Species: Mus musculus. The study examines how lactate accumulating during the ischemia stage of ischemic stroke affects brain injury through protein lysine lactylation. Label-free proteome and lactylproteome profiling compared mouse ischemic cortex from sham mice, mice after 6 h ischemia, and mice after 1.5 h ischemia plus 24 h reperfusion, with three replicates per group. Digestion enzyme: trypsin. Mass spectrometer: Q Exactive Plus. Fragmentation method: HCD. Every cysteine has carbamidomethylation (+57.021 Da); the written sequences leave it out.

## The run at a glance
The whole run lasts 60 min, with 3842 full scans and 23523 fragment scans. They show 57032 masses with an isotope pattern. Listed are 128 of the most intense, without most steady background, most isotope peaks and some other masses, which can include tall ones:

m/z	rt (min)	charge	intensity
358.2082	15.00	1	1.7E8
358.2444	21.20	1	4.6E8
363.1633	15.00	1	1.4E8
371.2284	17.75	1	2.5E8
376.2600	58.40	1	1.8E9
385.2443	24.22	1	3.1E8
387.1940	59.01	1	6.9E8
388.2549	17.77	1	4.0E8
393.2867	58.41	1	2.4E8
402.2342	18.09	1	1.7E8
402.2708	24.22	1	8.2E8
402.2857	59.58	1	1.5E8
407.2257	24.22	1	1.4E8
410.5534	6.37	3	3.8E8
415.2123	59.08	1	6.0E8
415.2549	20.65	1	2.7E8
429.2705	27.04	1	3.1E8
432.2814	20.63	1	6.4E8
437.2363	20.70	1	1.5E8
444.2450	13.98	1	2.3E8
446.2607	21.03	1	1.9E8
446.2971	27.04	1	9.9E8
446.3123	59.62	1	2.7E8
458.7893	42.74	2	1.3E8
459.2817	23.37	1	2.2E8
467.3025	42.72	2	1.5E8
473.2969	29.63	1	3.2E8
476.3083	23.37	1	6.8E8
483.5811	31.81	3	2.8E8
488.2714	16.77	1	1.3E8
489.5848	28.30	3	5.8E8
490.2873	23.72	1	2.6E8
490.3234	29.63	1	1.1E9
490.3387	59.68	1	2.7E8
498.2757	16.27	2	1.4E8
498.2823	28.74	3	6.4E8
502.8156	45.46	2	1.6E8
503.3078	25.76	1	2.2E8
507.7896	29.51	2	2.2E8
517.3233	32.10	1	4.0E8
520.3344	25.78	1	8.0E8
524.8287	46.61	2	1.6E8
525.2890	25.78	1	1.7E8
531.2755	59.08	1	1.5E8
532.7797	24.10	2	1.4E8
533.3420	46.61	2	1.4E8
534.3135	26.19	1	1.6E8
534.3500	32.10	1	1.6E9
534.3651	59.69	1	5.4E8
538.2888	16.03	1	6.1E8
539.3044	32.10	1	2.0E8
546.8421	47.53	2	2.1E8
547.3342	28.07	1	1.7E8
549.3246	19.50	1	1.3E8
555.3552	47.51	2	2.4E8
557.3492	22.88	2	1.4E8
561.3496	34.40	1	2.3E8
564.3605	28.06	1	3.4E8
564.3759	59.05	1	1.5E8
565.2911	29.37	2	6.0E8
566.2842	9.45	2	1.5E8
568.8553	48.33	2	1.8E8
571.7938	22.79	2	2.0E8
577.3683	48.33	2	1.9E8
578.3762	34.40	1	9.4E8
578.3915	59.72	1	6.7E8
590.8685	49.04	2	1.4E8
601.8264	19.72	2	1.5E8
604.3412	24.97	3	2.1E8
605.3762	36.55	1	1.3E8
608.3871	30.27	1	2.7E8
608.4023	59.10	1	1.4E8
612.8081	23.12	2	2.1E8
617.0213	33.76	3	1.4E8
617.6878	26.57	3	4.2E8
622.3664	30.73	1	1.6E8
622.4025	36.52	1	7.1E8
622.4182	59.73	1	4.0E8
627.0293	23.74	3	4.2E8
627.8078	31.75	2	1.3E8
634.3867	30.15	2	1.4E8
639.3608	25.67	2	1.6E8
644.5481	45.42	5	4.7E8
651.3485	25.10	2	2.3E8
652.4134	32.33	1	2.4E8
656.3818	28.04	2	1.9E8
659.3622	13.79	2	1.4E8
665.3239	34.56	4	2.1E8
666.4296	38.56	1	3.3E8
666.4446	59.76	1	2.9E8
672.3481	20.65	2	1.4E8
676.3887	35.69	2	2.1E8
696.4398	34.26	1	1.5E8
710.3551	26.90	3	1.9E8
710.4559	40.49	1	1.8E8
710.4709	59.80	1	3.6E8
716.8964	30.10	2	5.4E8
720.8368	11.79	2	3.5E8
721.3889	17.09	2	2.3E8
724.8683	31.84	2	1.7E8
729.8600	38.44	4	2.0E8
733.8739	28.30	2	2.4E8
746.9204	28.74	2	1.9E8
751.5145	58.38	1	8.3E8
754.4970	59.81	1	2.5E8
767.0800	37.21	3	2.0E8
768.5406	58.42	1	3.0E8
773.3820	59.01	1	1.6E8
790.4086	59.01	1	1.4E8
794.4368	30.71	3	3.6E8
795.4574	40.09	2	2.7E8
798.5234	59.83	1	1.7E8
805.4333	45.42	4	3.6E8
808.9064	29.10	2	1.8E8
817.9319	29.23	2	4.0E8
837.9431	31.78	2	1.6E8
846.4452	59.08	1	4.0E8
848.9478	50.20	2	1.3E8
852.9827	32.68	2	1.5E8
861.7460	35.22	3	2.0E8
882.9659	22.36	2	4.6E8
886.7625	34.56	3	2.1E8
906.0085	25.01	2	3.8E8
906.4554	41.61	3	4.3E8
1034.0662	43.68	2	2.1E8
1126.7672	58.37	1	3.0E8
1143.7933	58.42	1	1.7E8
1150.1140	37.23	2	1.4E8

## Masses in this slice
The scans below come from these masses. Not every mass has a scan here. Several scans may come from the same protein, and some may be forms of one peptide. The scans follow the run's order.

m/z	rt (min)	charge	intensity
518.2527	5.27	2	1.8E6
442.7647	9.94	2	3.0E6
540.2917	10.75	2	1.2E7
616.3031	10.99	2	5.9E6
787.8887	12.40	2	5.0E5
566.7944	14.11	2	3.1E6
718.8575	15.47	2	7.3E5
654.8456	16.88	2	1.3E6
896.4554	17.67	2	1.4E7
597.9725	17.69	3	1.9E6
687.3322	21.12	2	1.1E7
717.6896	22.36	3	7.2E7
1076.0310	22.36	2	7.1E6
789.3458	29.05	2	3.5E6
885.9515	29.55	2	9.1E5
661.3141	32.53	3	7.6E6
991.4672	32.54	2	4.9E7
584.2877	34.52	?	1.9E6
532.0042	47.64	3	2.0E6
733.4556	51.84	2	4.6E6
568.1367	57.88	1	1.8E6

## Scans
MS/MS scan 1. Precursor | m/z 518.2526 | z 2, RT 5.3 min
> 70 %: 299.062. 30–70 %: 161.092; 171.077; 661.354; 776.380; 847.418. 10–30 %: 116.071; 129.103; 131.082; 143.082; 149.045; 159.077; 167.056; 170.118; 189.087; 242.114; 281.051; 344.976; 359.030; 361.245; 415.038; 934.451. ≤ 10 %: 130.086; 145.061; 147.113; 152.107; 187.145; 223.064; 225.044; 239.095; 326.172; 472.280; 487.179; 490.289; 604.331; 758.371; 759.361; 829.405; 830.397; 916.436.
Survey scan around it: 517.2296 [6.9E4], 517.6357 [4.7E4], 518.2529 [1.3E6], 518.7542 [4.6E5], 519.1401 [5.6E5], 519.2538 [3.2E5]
Assigned peaks: 147.11 -> y1 | 361.25 -> y2 | 490.29 -> y3 | 604.33 -> y4 | 661.35 -> y5 | 776.38 -> y6 | 847.42 -> y7 | 934.45 -> y8 | 189.09 -> b2 | 129.10 -> y1-H2O | 130.09 -> y1-NH3 | 472.28 -> y3-H2O | 758.37 -> y6-H2O | 759.36 -> y6-NH3 | 829.41 -> y7-H2O | 830.40 -> y7-NH3 | 916.44 -> y8-H2O | 171.08 -> b2-H2O | 242.11 -> b3-H2O | 161.09 -> a2 | 131.08 -> int(SA-CO) | 159.08 -> int(SA)
Interpretation: TSADGNEK[hydroxyisobutyryl]K
Assignment confidence: very likely
Source protein: 14-3-3 protein gamma (Ywhag, P61982)

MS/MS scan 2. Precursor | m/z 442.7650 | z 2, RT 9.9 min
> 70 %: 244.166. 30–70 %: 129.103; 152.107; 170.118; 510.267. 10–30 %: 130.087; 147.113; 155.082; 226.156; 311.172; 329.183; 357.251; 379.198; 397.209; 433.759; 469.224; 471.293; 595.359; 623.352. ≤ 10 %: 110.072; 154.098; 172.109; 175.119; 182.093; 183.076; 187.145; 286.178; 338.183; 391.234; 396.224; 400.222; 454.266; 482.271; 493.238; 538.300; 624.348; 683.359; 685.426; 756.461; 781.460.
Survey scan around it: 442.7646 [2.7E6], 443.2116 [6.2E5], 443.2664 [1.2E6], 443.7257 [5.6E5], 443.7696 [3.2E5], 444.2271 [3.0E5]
Assigned peaks: 147.11 -> y1 | 244.17 -> y2 | 357.25 -> y3 | 471.29 -> y4 | 685.43 -> y5 | 756.46 -> y6 | 129.10 -> y1-H2O | 130.09 -> y1-NH3 | 226.16 -> y2-H2O | 454.27 -> y4-NH3 | 182.09 -> b2-H2O | 183.08 -> b2-NH3 | 396.22 -> b3-H2O | 397.21 -> b3-NH3 | 510.27 -> b4-H2O | 623.35 -> b5-H2O | 172.11 -> a2 | 433.76 -> p-H2O^2+ | 286.18 -> int(AK[hydroxyisobutyryl]) | 329.18 -> int(K[hydroxyisobutyryl]N) | 400.22 -> int(AK[hydroxyisobutyryl]N)
Interpretation: QAK[hydroxyisobutyryl]NLPK
Assignment confidence: very likely
Source protein: Amyloid beta precursor like protein 2 (Aplp2, Q06335) (or a close relative)

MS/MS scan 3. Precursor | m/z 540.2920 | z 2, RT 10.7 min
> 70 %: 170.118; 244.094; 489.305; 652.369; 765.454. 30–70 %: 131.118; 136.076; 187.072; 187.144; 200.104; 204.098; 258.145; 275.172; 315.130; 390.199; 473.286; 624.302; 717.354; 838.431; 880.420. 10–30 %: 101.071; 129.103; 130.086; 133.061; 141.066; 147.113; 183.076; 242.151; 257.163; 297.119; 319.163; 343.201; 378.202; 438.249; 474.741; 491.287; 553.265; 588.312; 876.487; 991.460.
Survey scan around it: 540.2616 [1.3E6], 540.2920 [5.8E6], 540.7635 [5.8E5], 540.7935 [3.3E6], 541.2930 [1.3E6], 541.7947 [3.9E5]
Assigned peaks: 147.11 -> y1 | 275.17 -> y2 | 489.31 -> y3 | 652.37 -> y4 | 765.45 -> y5 | 187.07 -> b2 | 315.13 -> b3 | 129.10 -> y1-H2O | 130.09 -> y1-NH3 | 257.16 -> y2-H2O | 258.15 -> y2-NH3 | 876.49 -> y6-NH3 | 297.12 -> b3-H2O | 491.29 -> int(LYK[hydroxyisobutyryl]) | 101.07 -> Imm-Q | 136.08 -> Imm-Y
Interpretation: ADQLYK[hydroxyisobutyryl]QK
Assignment confidence: very likely
Source protein: Pyruvate dehydrogenase E1 component subunit alpha, somatic form, mitochondrial (Pdha1, P35486) (or a close relative)

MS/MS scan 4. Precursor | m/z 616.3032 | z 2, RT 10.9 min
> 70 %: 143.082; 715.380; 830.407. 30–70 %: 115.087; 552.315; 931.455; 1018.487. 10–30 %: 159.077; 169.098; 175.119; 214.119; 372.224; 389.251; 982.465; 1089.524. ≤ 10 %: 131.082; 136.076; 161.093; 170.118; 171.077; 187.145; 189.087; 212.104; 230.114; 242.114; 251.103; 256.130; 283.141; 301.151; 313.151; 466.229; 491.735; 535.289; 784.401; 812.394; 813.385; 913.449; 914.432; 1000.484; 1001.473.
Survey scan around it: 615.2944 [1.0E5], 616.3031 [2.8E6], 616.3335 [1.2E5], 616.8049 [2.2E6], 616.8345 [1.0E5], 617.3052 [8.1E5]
Assigned peaks: 175.12 -> y1 | 389.25 -> y2 | 552.32 -> y3 | 715.38 -> y4 | 830.41 -> y5 | 931.46 -> y6 | 466.23 -> y6^2+ | 1018.49 -> y7 | 1089.52 -> y8 | 143.08 -> b2 | 214.12 -> b3 | 301.15 -> b4 | 372.22 -> y2-NH3 | 535.29 -> y3-NH3 | 812.39 -> y5-H2O | 813.39 -> y5-NH3 | 913.45 -> y6-H2O | 914.43 -> y6-NH3 | 1000.48 -> y7-H2O | 283.14 -> b4-H2O | 115.09 -> a2 | 131.08 -> int(AS-CO) | 159.08 -> int(AS) | 161.09 -> int(ST-CO) | 171.08 -> int(ST-H2O) | 189.09 -> int(ST) | 212.10 -> int(AAS-H2O) | 230.11 -> int(AAS) | 136.08 -> Imm-Y
Interpretation: AAASTDYYK[hydroxyisobutyryl]R
Assignment confidence: very likely
Source protein: Pyruvate dehydrogenase E1 component subunit alpha, somatic form, mitochondrial (Pdha1, P35486)

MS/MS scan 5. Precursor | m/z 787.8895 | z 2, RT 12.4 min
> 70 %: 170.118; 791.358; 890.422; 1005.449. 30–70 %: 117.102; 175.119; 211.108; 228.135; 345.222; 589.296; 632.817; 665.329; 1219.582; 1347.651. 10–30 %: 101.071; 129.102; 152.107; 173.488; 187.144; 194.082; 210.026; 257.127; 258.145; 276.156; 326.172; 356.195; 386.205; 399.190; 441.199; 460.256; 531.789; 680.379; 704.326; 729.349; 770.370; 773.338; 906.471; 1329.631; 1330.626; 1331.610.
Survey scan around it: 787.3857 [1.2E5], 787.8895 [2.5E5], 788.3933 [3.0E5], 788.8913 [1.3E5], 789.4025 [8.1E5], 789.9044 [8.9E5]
Assigned peaks: 175.12 -> y1 | 345.22 -> y3 | 460.26 -> y4 | 589.30 -> y5 | 704.33 -> y6 | 791.36 -> y7 | 890.42 -> y8 | 1005.45 -> y9 | 1219.58 -> y10 | 1347.65 -> y11 | 228.14 -> b2 | 356.20 -> b3 | 1329.63 -> b11 | 773.34 -> y7-H2O | 1330.63 -> y11-NH3 | 665.33 -> y11-H2O^2+ | 729.35 -> y12-H2O^2+ | 211.11 -> b2-NH3 | 257.13 -> int(QQ) | 101.07 -> Imm-Q
Interpretation: VQQK[hydroxyisobutyryl]DVSDEDVAR
Assignment confidence: very likely
Source protein: Vacuolar protein sorting-associated protein 16 homolog (Vps16, G3X8X7)

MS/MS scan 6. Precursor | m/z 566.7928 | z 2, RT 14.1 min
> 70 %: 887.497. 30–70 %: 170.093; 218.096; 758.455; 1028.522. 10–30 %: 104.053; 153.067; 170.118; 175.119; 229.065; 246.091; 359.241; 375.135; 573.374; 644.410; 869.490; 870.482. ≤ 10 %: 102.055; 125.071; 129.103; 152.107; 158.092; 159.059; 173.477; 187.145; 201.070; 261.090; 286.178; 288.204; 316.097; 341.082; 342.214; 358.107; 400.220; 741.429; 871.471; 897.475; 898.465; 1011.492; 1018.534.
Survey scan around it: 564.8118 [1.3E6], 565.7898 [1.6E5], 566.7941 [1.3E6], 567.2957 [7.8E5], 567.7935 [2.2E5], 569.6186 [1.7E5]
Assigned peaks: 175.12 -> y1 | 288.20 -> y2 | 359.24 -> y3 | 573.37 -> y4 | 644.41 -> y5 | 758.46 -> y6 | 887.50 -> y7 | 1018.53 -> y8 | 246.09 -> b2 | 375.14 -> b3 | 158.09 -> y1-NH3 | 342.21 -> y3-NH3 | 741.43 -> y6-NH3 | 869.49 -> y7-H2O | 229.07 -> b2-NH3 | 358.11 -> b3-NH3 | 218.10 -> a2 | 261.09 -> int(ME) | 286.18 -> int(AK[hydroxyisobutyryl]) | 400.22 -> int(NAK[hydroxyisobutyryl]) | 102.06 -> Imm-E | 104.05 -> Imm-M
Interpretation: NMENAK[hydroxyisobutyryl]ALR
Assignment confidence: very likely
Source protein: Catenin delta-2 (Ctnnd2, O35927)

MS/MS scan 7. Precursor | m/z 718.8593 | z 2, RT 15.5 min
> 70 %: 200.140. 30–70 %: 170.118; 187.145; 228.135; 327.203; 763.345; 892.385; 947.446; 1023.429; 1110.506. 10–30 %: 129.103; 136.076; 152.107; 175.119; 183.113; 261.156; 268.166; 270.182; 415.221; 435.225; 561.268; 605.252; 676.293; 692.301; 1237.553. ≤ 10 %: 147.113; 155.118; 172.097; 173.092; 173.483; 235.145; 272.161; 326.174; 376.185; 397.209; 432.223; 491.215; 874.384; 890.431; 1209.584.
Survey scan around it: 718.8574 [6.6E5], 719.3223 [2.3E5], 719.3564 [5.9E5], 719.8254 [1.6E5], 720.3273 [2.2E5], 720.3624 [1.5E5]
Assigned peaks: 147.11 -> y1 | 261.16 -> y2 | 376.19 -> y3 | 491.22 -> y4 | 605.25 -> y5 | 676.29 -> y6 | 890.43 -> y7 | 947.45 -> y8 | 1110.51 -> y9 | 1209.58 -> y10 | 228.14 -> b2 | 327.20 -> b3 | 129.10 -> y1-H2O | 200.14 -> a2 | 272.16 -> int(GK[hydroxyisobutyryl]) | 435.23 -> int(YGK[hydroxyisobutyryl]) | 136.08 -> Imm-Y
Interpretation: NLVYGK[hydroxyisobutyryl]ANDDNK
Assignment confidence: very likely
Source protein: Catenin delta-2 (Ctnnd2, O35927)

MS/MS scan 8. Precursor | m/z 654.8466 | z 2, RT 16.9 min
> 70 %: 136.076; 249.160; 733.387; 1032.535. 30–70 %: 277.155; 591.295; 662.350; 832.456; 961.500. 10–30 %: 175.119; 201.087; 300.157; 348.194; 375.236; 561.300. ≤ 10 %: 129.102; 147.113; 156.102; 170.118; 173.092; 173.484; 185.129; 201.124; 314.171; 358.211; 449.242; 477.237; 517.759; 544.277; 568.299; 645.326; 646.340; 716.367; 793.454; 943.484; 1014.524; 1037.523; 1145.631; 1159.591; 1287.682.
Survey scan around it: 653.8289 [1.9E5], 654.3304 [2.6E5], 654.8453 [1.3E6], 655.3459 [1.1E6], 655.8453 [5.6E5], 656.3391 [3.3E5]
Assigned peaks: 175.12 -> y1 | 375.24 -> y2 | 561.30 -> y4 | 662.35 -> y5 | 733.39 -> y6 | 832.46 -> y7 | 961.50 -> y8 | 1032.54 -> y9 | 1145.63 -> y10 | 277.16 -> b2 | 348.19 -> b3 | 477.24 -> b4 | 358.21 -> y2-NH3 | 544.28 -> y4-NH3 | 645.33 -> y5-NH3 | 716.37 -> y6-NH3 | 943.48 -> y8-H2O | 1014.52 -> y9-H2O | 249.16 -> a2 | 449.24 -> a4 | 173.09 -> int(AT) | 185.13 -> int(LA) | 201.09 -> int(AE) | 300.16 -> int(AEV) | 314.17 -> int(LAE) | 136.08 -> Imm-Y
Interpretation: YLAEVATGEK[Lactyl]R
Assignment confidence: very likely
Source protein: 14-3-3 protein gamma (Ywhag, P61982)

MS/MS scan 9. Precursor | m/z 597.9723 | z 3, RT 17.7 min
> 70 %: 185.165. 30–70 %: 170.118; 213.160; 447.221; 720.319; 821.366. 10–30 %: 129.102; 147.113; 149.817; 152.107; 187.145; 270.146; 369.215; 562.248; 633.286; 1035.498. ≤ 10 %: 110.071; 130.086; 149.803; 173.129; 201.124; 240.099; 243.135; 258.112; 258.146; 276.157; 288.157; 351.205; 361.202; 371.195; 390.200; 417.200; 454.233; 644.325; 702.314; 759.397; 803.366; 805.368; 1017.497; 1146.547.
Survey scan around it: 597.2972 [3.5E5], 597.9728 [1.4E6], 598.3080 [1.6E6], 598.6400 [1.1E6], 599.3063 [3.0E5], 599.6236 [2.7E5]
Assigned peaks: 147.11 -> y1 | 276.16 -> y2 | 390.20 -> y3 | 447.22 -> y4 | 562.25 -> y5 | 633.29 -> y6 | 720.32 -> y7 | 821.37 -> y8 | 1035.50 -> y9 | 213.16 -> b2 | 129.10 -> y1-H2O | 130.09 -> y1-NH3 | 258.15 -> y2-H2O | 702.31 -> y7-H2O | 1017.50 -> y9-H2O | 369.22 -> b4-H2O | 185.17 -> a2 | 173.13 -> int(IS-CO) | 201.12 -> int(IS) | 240.10 -> int(EQ-H2O) | 243.14 -> int(IE) | 258.11 -> int(EQ) | 270.15 -> int(ISS-H2O) | 288.16 -> int(ISS) | 371.20 -> int(IEQ) | 417.20 -> int(SSIE)
Interpretation: VISSIEQK[hydroxyisobutyryl]TSADGNEK
Assignment confidence: very likely
Source protein: 14-3-3 protein gamma (Ywhag, P61982)

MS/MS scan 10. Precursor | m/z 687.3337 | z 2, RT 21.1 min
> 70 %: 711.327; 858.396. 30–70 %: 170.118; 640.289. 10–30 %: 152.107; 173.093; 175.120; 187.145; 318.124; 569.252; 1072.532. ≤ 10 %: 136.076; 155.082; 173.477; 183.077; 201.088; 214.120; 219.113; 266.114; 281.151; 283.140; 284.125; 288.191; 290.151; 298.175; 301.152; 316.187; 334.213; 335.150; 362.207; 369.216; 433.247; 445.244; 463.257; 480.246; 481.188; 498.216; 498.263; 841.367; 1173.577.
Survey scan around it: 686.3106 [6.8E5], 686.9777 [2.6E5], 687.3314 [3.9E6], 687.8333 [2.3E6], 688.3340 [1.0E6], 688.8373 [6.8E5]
Assigned peaks: 175.12 -> y1 | 335.15 -> y2 | 498.22 -> y3 | 569.25 -> y4 | 640.29 -> y5 | 711.33 -> y6 | 858.40 -> y7 | 1072.53 -> y8 | 1173.58 -> y9 | 201.09 -> b2 | 318.12 -> y2-NH3 | 481.19 -> y3-NH3 | 841.37 -> y7-NH3 | 183.08 -> b2-H2O | 284.13 -> b3-H2O | 498.26 -> b4-H2O | 173.09 -> a2 | 214.12 -> int(AAA) | 219.11 -> int(FA) | 288.19 -> int(TK[hydroxyisobutyryl]-CO) | 290.15 -> int(FAA) | 298.18 -> int(TK[hydroxyisobutyryl]-H2O) | 316.19 -> int(TK[hydroxyisobutyryl]) | 334.21 -> int(K[hydroxyisobutyryl]F-CO) | 362.21 -> int(K[hydroxyisobutyryl]F) | 433.25 -> int(K[hydroxyisobutyryl]FA) | 445.24 -> int(TK[hydroxyisobutyryl]F-H2O) | 463.26 -> int(TK[hydroxyisobutyryl]F) | 136.08 -> Imm-Y
Interpretation: EATK[hydroxyisobutyryl]FAAAYCR
Assignment confidence: very likely
Source protein: Pyruvate dehydrogenase E1 component subunit alpha, somatic form, mitochondrial (Pdha1, P35486)

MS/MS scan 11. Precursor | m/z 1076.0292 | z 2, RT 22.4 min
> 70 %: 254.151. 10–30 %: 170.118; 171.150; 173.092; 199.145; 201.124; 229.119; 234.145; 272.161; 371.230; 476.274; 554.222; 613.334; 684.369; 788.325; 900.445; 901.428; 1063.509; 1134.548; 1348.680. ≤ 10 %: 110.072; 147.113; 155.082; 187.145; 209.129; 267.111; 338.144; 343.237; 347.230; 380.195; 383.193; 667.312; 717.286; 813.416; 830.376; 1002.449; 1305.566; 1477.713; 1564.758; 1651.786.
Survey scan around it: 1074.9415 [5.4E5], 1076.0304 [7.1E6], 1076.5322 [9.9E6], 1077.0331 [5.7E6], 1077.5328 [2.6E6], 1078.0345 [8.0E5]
Assigned peaks: 147.11 -> y1 | 234.15 -> y2 | 347.23 -> y3 | 476.27 -> y4 | 613.33 -> y5 | 684.37 -> y6 | 813.42 -> y7 | 900.45 -> y8 | 1063.51 -> y9 | 1134.55 -> y10 | 1348.68 -> y11 | 1477.71 -> y12 | 1564.76 -> y13 | 1651.79 -> y14 | 173.09 -> b2 | 272.16 -> b3 | 371.23 -> b4 | 155.08 -> b2-H2O | 254.15 -> b3-H2O | 343.24 -> a4 | 171.15 -> int(VV-CO) | 199.15 -> int(VV) | 201.12 -> int(TV) | 229.12 -> int(VE) | 267.11 -> int(HE) | 338.14 -> int(EAH) | 380.20 -> int(HEI) | 110.07 -> Imm-H
Interpretation: ATVVESSEK[hydroxyisobutyryl]AYSEAHEISK
Assignment confidence: very likely
Source protein: 14-3-3 protein gamma (Ywhag, P61982)

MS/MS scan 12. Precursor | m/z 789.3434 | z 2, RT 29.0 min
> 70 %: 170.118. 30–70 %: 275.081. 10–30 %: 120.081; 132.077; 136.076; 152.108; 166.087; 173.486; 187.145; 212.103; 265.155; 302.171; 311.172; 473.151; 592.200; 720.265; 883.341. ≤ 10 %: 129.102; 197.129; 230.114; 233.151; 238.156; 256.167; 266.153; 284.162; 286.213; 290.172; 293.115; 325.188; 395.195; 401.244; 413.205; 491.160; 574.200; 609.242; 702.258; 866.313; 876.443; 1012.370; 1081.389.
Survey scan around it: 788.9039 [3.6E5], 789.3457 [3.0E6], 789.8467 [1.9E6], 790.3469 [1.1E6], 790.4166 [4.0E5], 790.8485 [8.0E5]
Assigned peaks: 166.09 -> y1 | 265.16 -> y2 | 275.08 -> b2 | 491.16 -> b4 | 592.20 -> b5 | 720.27 -> b6 | 883.34 -> b7 | 1012.37 -> b8 | 473.15 -> b4-H2O | 574.20 -> b5-H2O | 702.26 -> b6-H2O | 866.31 -> b7-NH3 | 1081.39 -> b9-H2O | 120.08 -> Imm-F | 136.08 -> Imm-Y
Interpretation: NCSETQYESK[hydroxyisobutyryl]VF
Assignment confidence: very likely
Source protein: 14-3-3 protein gamma (Ywhag, P61982)

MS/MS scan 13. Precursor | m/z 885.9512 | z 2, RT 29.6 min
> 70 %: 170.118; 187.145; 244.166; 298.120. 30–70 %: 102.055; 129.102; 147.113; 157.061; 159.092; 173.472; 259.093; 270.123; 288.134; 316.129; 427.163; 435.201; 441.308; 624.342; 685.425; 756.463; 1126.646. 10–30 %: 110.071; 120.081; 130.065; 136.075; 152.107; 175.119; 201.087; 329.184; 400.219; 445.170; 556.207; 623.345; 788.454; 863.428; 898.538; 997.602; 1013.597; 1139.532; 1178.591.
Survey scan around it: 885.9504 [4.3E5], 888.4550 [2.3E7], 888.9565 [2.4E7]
Compared with scan 2, the neutral mass is about 886.37 Da heavier. Recurring here: that scan's y1, y2, y5 and y6.
Assigned peaks: 147.11 -> y1 | 244.17 -> y2 | 685.43 -> y5 | 756.46 -> y6 | 997.60 -> y8 | 1126.65 -> y9 | 316.13 -> b2 | 445.17 -> b3 | 129.10 -> y1-H2O | 298.12 -> b2-H2O | 427.16 -> b3-H2O | 556.21 -> b4-H2O | 102.06 -> a1 | 288.13 -> a2 | 400.22 -> int(AK[hydroxyisobutyryl]N) | 159.09 -> Imm-W
Interpretation: EWEEAELQAK[hydroxyisobutyryl]NLPK
Assignment confidence: very likely
Source protein: Amyloid beta precursor like protein 2 (Aplp2, Q06335)

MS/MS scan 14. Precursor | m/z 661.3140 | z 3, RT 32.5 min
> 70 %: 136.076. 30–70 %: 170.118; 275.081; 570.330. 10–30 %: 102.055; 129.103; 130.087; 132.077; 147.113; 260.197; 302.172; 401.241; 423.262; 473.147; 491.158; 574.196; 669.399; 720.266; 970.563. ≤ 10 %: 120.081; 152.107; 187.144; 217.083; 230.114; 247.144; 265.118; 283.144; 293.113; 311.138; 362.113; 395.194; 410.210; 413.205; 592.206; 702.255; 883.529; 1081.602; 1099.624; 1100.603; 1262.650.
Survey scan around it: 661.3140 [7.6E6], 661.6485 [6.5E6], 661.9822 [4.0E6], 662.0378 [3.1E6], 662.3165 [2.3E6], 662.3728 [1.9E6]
Compared with scan 12, the neutral mass is about 404.25 Da heavier. Shared peaks include that scan's b2, b4, b5 and b6. Moved by the same mass: scan 12's y1 to 570.33 (y4 here), y2 to 669.40 (y5 here).
Assigned peaks: 147.11 -> y1 | 260.20 -> y2 | 423.26 -> y3 | 570.33 -> y4 | 669.40 -> y5 | 883.53 -> y6 | 970.56 -> y7 | 275.08 -> b2 | 362.11 -> b3 | 491.16 -> b4 | 592.21 -> b5 | 720.27 -> b6 | 129.10 -> y1-H2O | 130.09 -> y1-NH3 | 1081.60 -> y8-H2O | 473.15 -> b4-H2O | 574.20 -> b5-H2O | 702.26 -> b6-H2O | 217.08 -> int(SE) | 230.11 -> int(TQ) | 247.14 -> int(VF) | 265.12 -> int(YE-CO) | 283.14 -> int(FY-CO) | 293.11 -> int(YE) | 302.17 -> int(SK[hydroxyisobutyryl]) | 311.14 -> int(FY) | 401.24 -> int(SK[hydroxyisobutyryl]V) | 410.21 -> int(VFY) | 102.06 -> Imm-E | 120.08 -> Imm-F | 136.08 -> Imm-Y
Interpretation: NCSETQYESK[hydroxyisobutyryl]VFYLK
Assignment confidence: very likely
Source protein: 14-3-3 protein gamma (Ywhag, P61982)

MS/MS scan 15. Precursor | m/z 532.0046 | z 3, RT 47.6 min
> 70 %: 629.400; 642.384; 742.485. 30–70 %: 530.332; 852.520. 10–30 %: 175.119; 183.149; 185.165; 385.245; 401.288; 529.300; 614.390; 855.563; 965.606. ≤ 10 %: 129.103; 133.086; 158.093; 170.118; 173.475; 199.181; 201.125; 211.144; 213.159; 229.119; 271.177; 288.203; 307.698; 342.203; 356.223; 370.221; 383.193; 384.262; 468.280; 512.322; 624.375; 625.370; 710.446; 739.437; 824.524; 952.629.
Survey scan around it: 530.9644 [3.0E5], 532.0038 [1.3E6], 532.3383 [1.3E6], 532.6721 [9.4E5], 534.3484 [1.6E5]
Assigned peaks: 175.12 -> y1 | 288.20 -> y2 | 401.29 -> y3 | 530.33 -> y4 | 629.40 -> y5 | 742.49 -> y6 | 855.56 -> y7 | 952.63 -> y8 | 529.30 -> b4 | 642.38 -> b5 | 739.44 -> b6 | 370.22 -> b6^2+ | 852.52 -> b7 | 965.61 -> b8 | 710.45 -> b12^2+ | 158.09 -> y1-NH3 | 271.18 -> y2-NH3 | 384.26 -> y3-NH3 | 512.32 -> y4-H2O | 624.38 -> b5-H2O | 614.39 -> a5 | 824.52 -> a7 | 183.15 -> int(LP-CO) | 185.17 -> int(LV-CO) | 201.13 -> int(VE-CO) | 211.14 -> int(LP) | 213.16 -> int(LV) | 229.12 -> int(VE) | 342.20 -> int(LVE) | 385.25 -> int(K[hydroxyisobutyryl]GL)
Interpretation: KEK[hydroxyisobutyryl]GLPILVELLR
Assignment confidence: likely
Could also be: K[hydroxyisobutyryl]EKGLPILVELLR [long shot]
Same sequence; the site is what is uncertain.
Source protein: Catenin delta-2 (Ctnnd2, O35927) (or a close relative)

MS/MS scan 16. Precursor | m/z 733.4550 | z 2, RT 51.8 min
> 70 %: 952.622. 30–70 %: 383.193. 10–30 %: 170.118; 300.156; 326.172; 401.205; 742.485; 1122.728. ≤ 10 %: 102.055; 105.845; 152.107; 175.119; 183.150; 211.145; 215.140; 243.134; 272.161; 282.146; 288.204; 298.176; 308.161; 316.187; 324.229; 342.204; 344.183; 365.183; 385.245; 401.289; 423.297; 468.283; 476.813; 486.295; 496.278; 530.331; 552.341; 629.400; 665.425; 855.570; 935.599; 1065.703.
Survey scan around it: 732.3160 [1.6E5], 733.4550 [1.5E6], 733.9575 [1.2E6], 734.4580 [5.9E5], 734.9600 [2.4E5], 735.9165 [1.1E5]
Assigned peaks: 175.12 -> y1 | 288.20 -> y2 | 401.29 -> y3 | 530.33 -> y4 | 629.40 -> y5 | 742.49 -> y6 | 855.57 -> y7 | 952.62 -> y8 | 476.81 -> y8^2+ | 1065.70 -> y9 | 1122.73 -> y10 | 344.18 -> b2 | 401.21 -> b3 | 935.60 -> y8-NH3 | 326.17 -> b2-H2O | 383.19 -> b3-H2O | 496.28 -> b4-H2O | 102.06 -> a1 | 316.19 -> a2 | 183.15 -> int(LP-CO) | 211.15 -> int(LP) | 215.14 -> int(EL-CO) | 243.13 -> int(EL) | 272.16 -> int(K[hydroxyisobutyryl]G) | 324.23 -> int(LPI) | 342.20 -> int(LVE) | 385.25 -> int(K[hydroxyisobutyryl]GL) | 423.30 -> int(PILV) | 552.34 -> int(PILVE) | 665.43 -> int(PILVEL)
Interpretation: EK[hydroxyisobutyryl]GLPILVELLR
Assignment confidence: very likely
Source protein: Catenin delta-2 (Ctnnd2, O35927) (or a close relative)

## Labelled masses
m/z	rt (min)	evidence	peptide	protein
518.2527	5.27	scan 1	TSADGNEK[hydroxyisobutyryl]K	Ywhag
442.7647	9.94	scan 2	QAK[hydroxyisobutyryl]NLPK	Aplp2 (or a close relative)
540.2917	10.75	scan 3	ADQLYK[hydroxyisobutyryl]QK	Pdha1 (or a close relative)
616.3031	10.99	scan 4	AAASTDYYK[hydroxyisobutyryl]R	Pdha1
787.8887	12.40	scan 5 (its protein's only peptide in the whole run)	VQQK[hydroxyisobutyryl]DVSDEDVAR	Vps16 (rests on one peptide)
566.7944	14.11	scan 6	NMENAK[hydroxyisobutyryl]ALR	Ctnnd2
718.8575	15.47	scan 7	NLVYGK[hydroxyisobutyryl]ANDDNK	Ctnnd2
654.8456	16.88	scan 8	YLAEVATGEK[Lactyl]R	Ywhag
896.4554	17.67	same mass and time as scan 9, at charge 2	VISSIEQK[hydroxyisobutyryl]TSADGNEK	Ywhag
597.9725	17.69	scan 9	VISSIEQK[hydroxyisobutyryl]TSADGNEK	Ywhag
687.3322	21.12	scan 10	EATK[hydroxyisobutyryl]FAAAYCR	Pdha1
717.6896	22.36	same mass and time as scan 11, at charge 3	ATVVESSEK[hydroxyisobutyryl]AYSEAHEISK	Ywhag
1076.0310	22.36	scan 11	ATVVESSEK[hydroxyisobutyryl]AYSEAHEISK	Ywhag
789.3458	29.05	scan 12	NCSETQYESK[hydroxyisobutyryl]VF	Ywhag
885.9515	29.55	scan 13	EWEEAELQAK[hydroxyisobutyryl]NLPK	Aplp2
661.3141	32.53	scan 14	NCSETQYESK[hydroxyisobutyryl]VFYLK	Ywhag
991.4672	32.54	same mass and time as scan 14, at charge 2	NCSETQYESK[hydroxyisobutyryl]VFYLK	Ywhag
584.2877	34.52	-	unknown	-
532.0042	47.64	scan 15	KEK[hydroxyisobutyryl]GLPILVELLR (site uncertain)	Ctnnd2 (or a close relative)
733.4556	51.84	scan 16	EK[hydroxyisobutyryl]GLPILVELLR	Ctnnd2 (or a close relative)
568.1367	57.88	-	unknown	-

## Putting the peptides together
- Scans 1, 8, 9, 11, 12 and 14: 6 peptides of 14-3-3 protein gamma (Ywhag, P61982). These scans cover residues 62-78, 111-125 and 133-162 of its 247 residues.
- Scans 2 and 13: 2 peptides of Amyloid beta precursor like protein 2 (Aplp2, Q06335). These scans cover residues 355-368 of its 707 residues. 1 of the peptides could also come from a close relative.
- Scans 3, 4 and 10: 3 peptides of Pyruvate dehydrogenase E1 component subunit alpha, somatic form, mitochondrial (Pdha1, P35486). These scans cover residues 78-85, 236-245 and 264-274 of its 390 residues. 1 of the peptides could also come from a close relative.
- Scans 6, 7, 15 and 16: 4 peptides of Catenin delta-2 (Ctnnd2, O35927). These scans cover residues 615-626, 912-924 and 996-1004 of its 1247 residues. 2 of the peptides could also come from a close relative.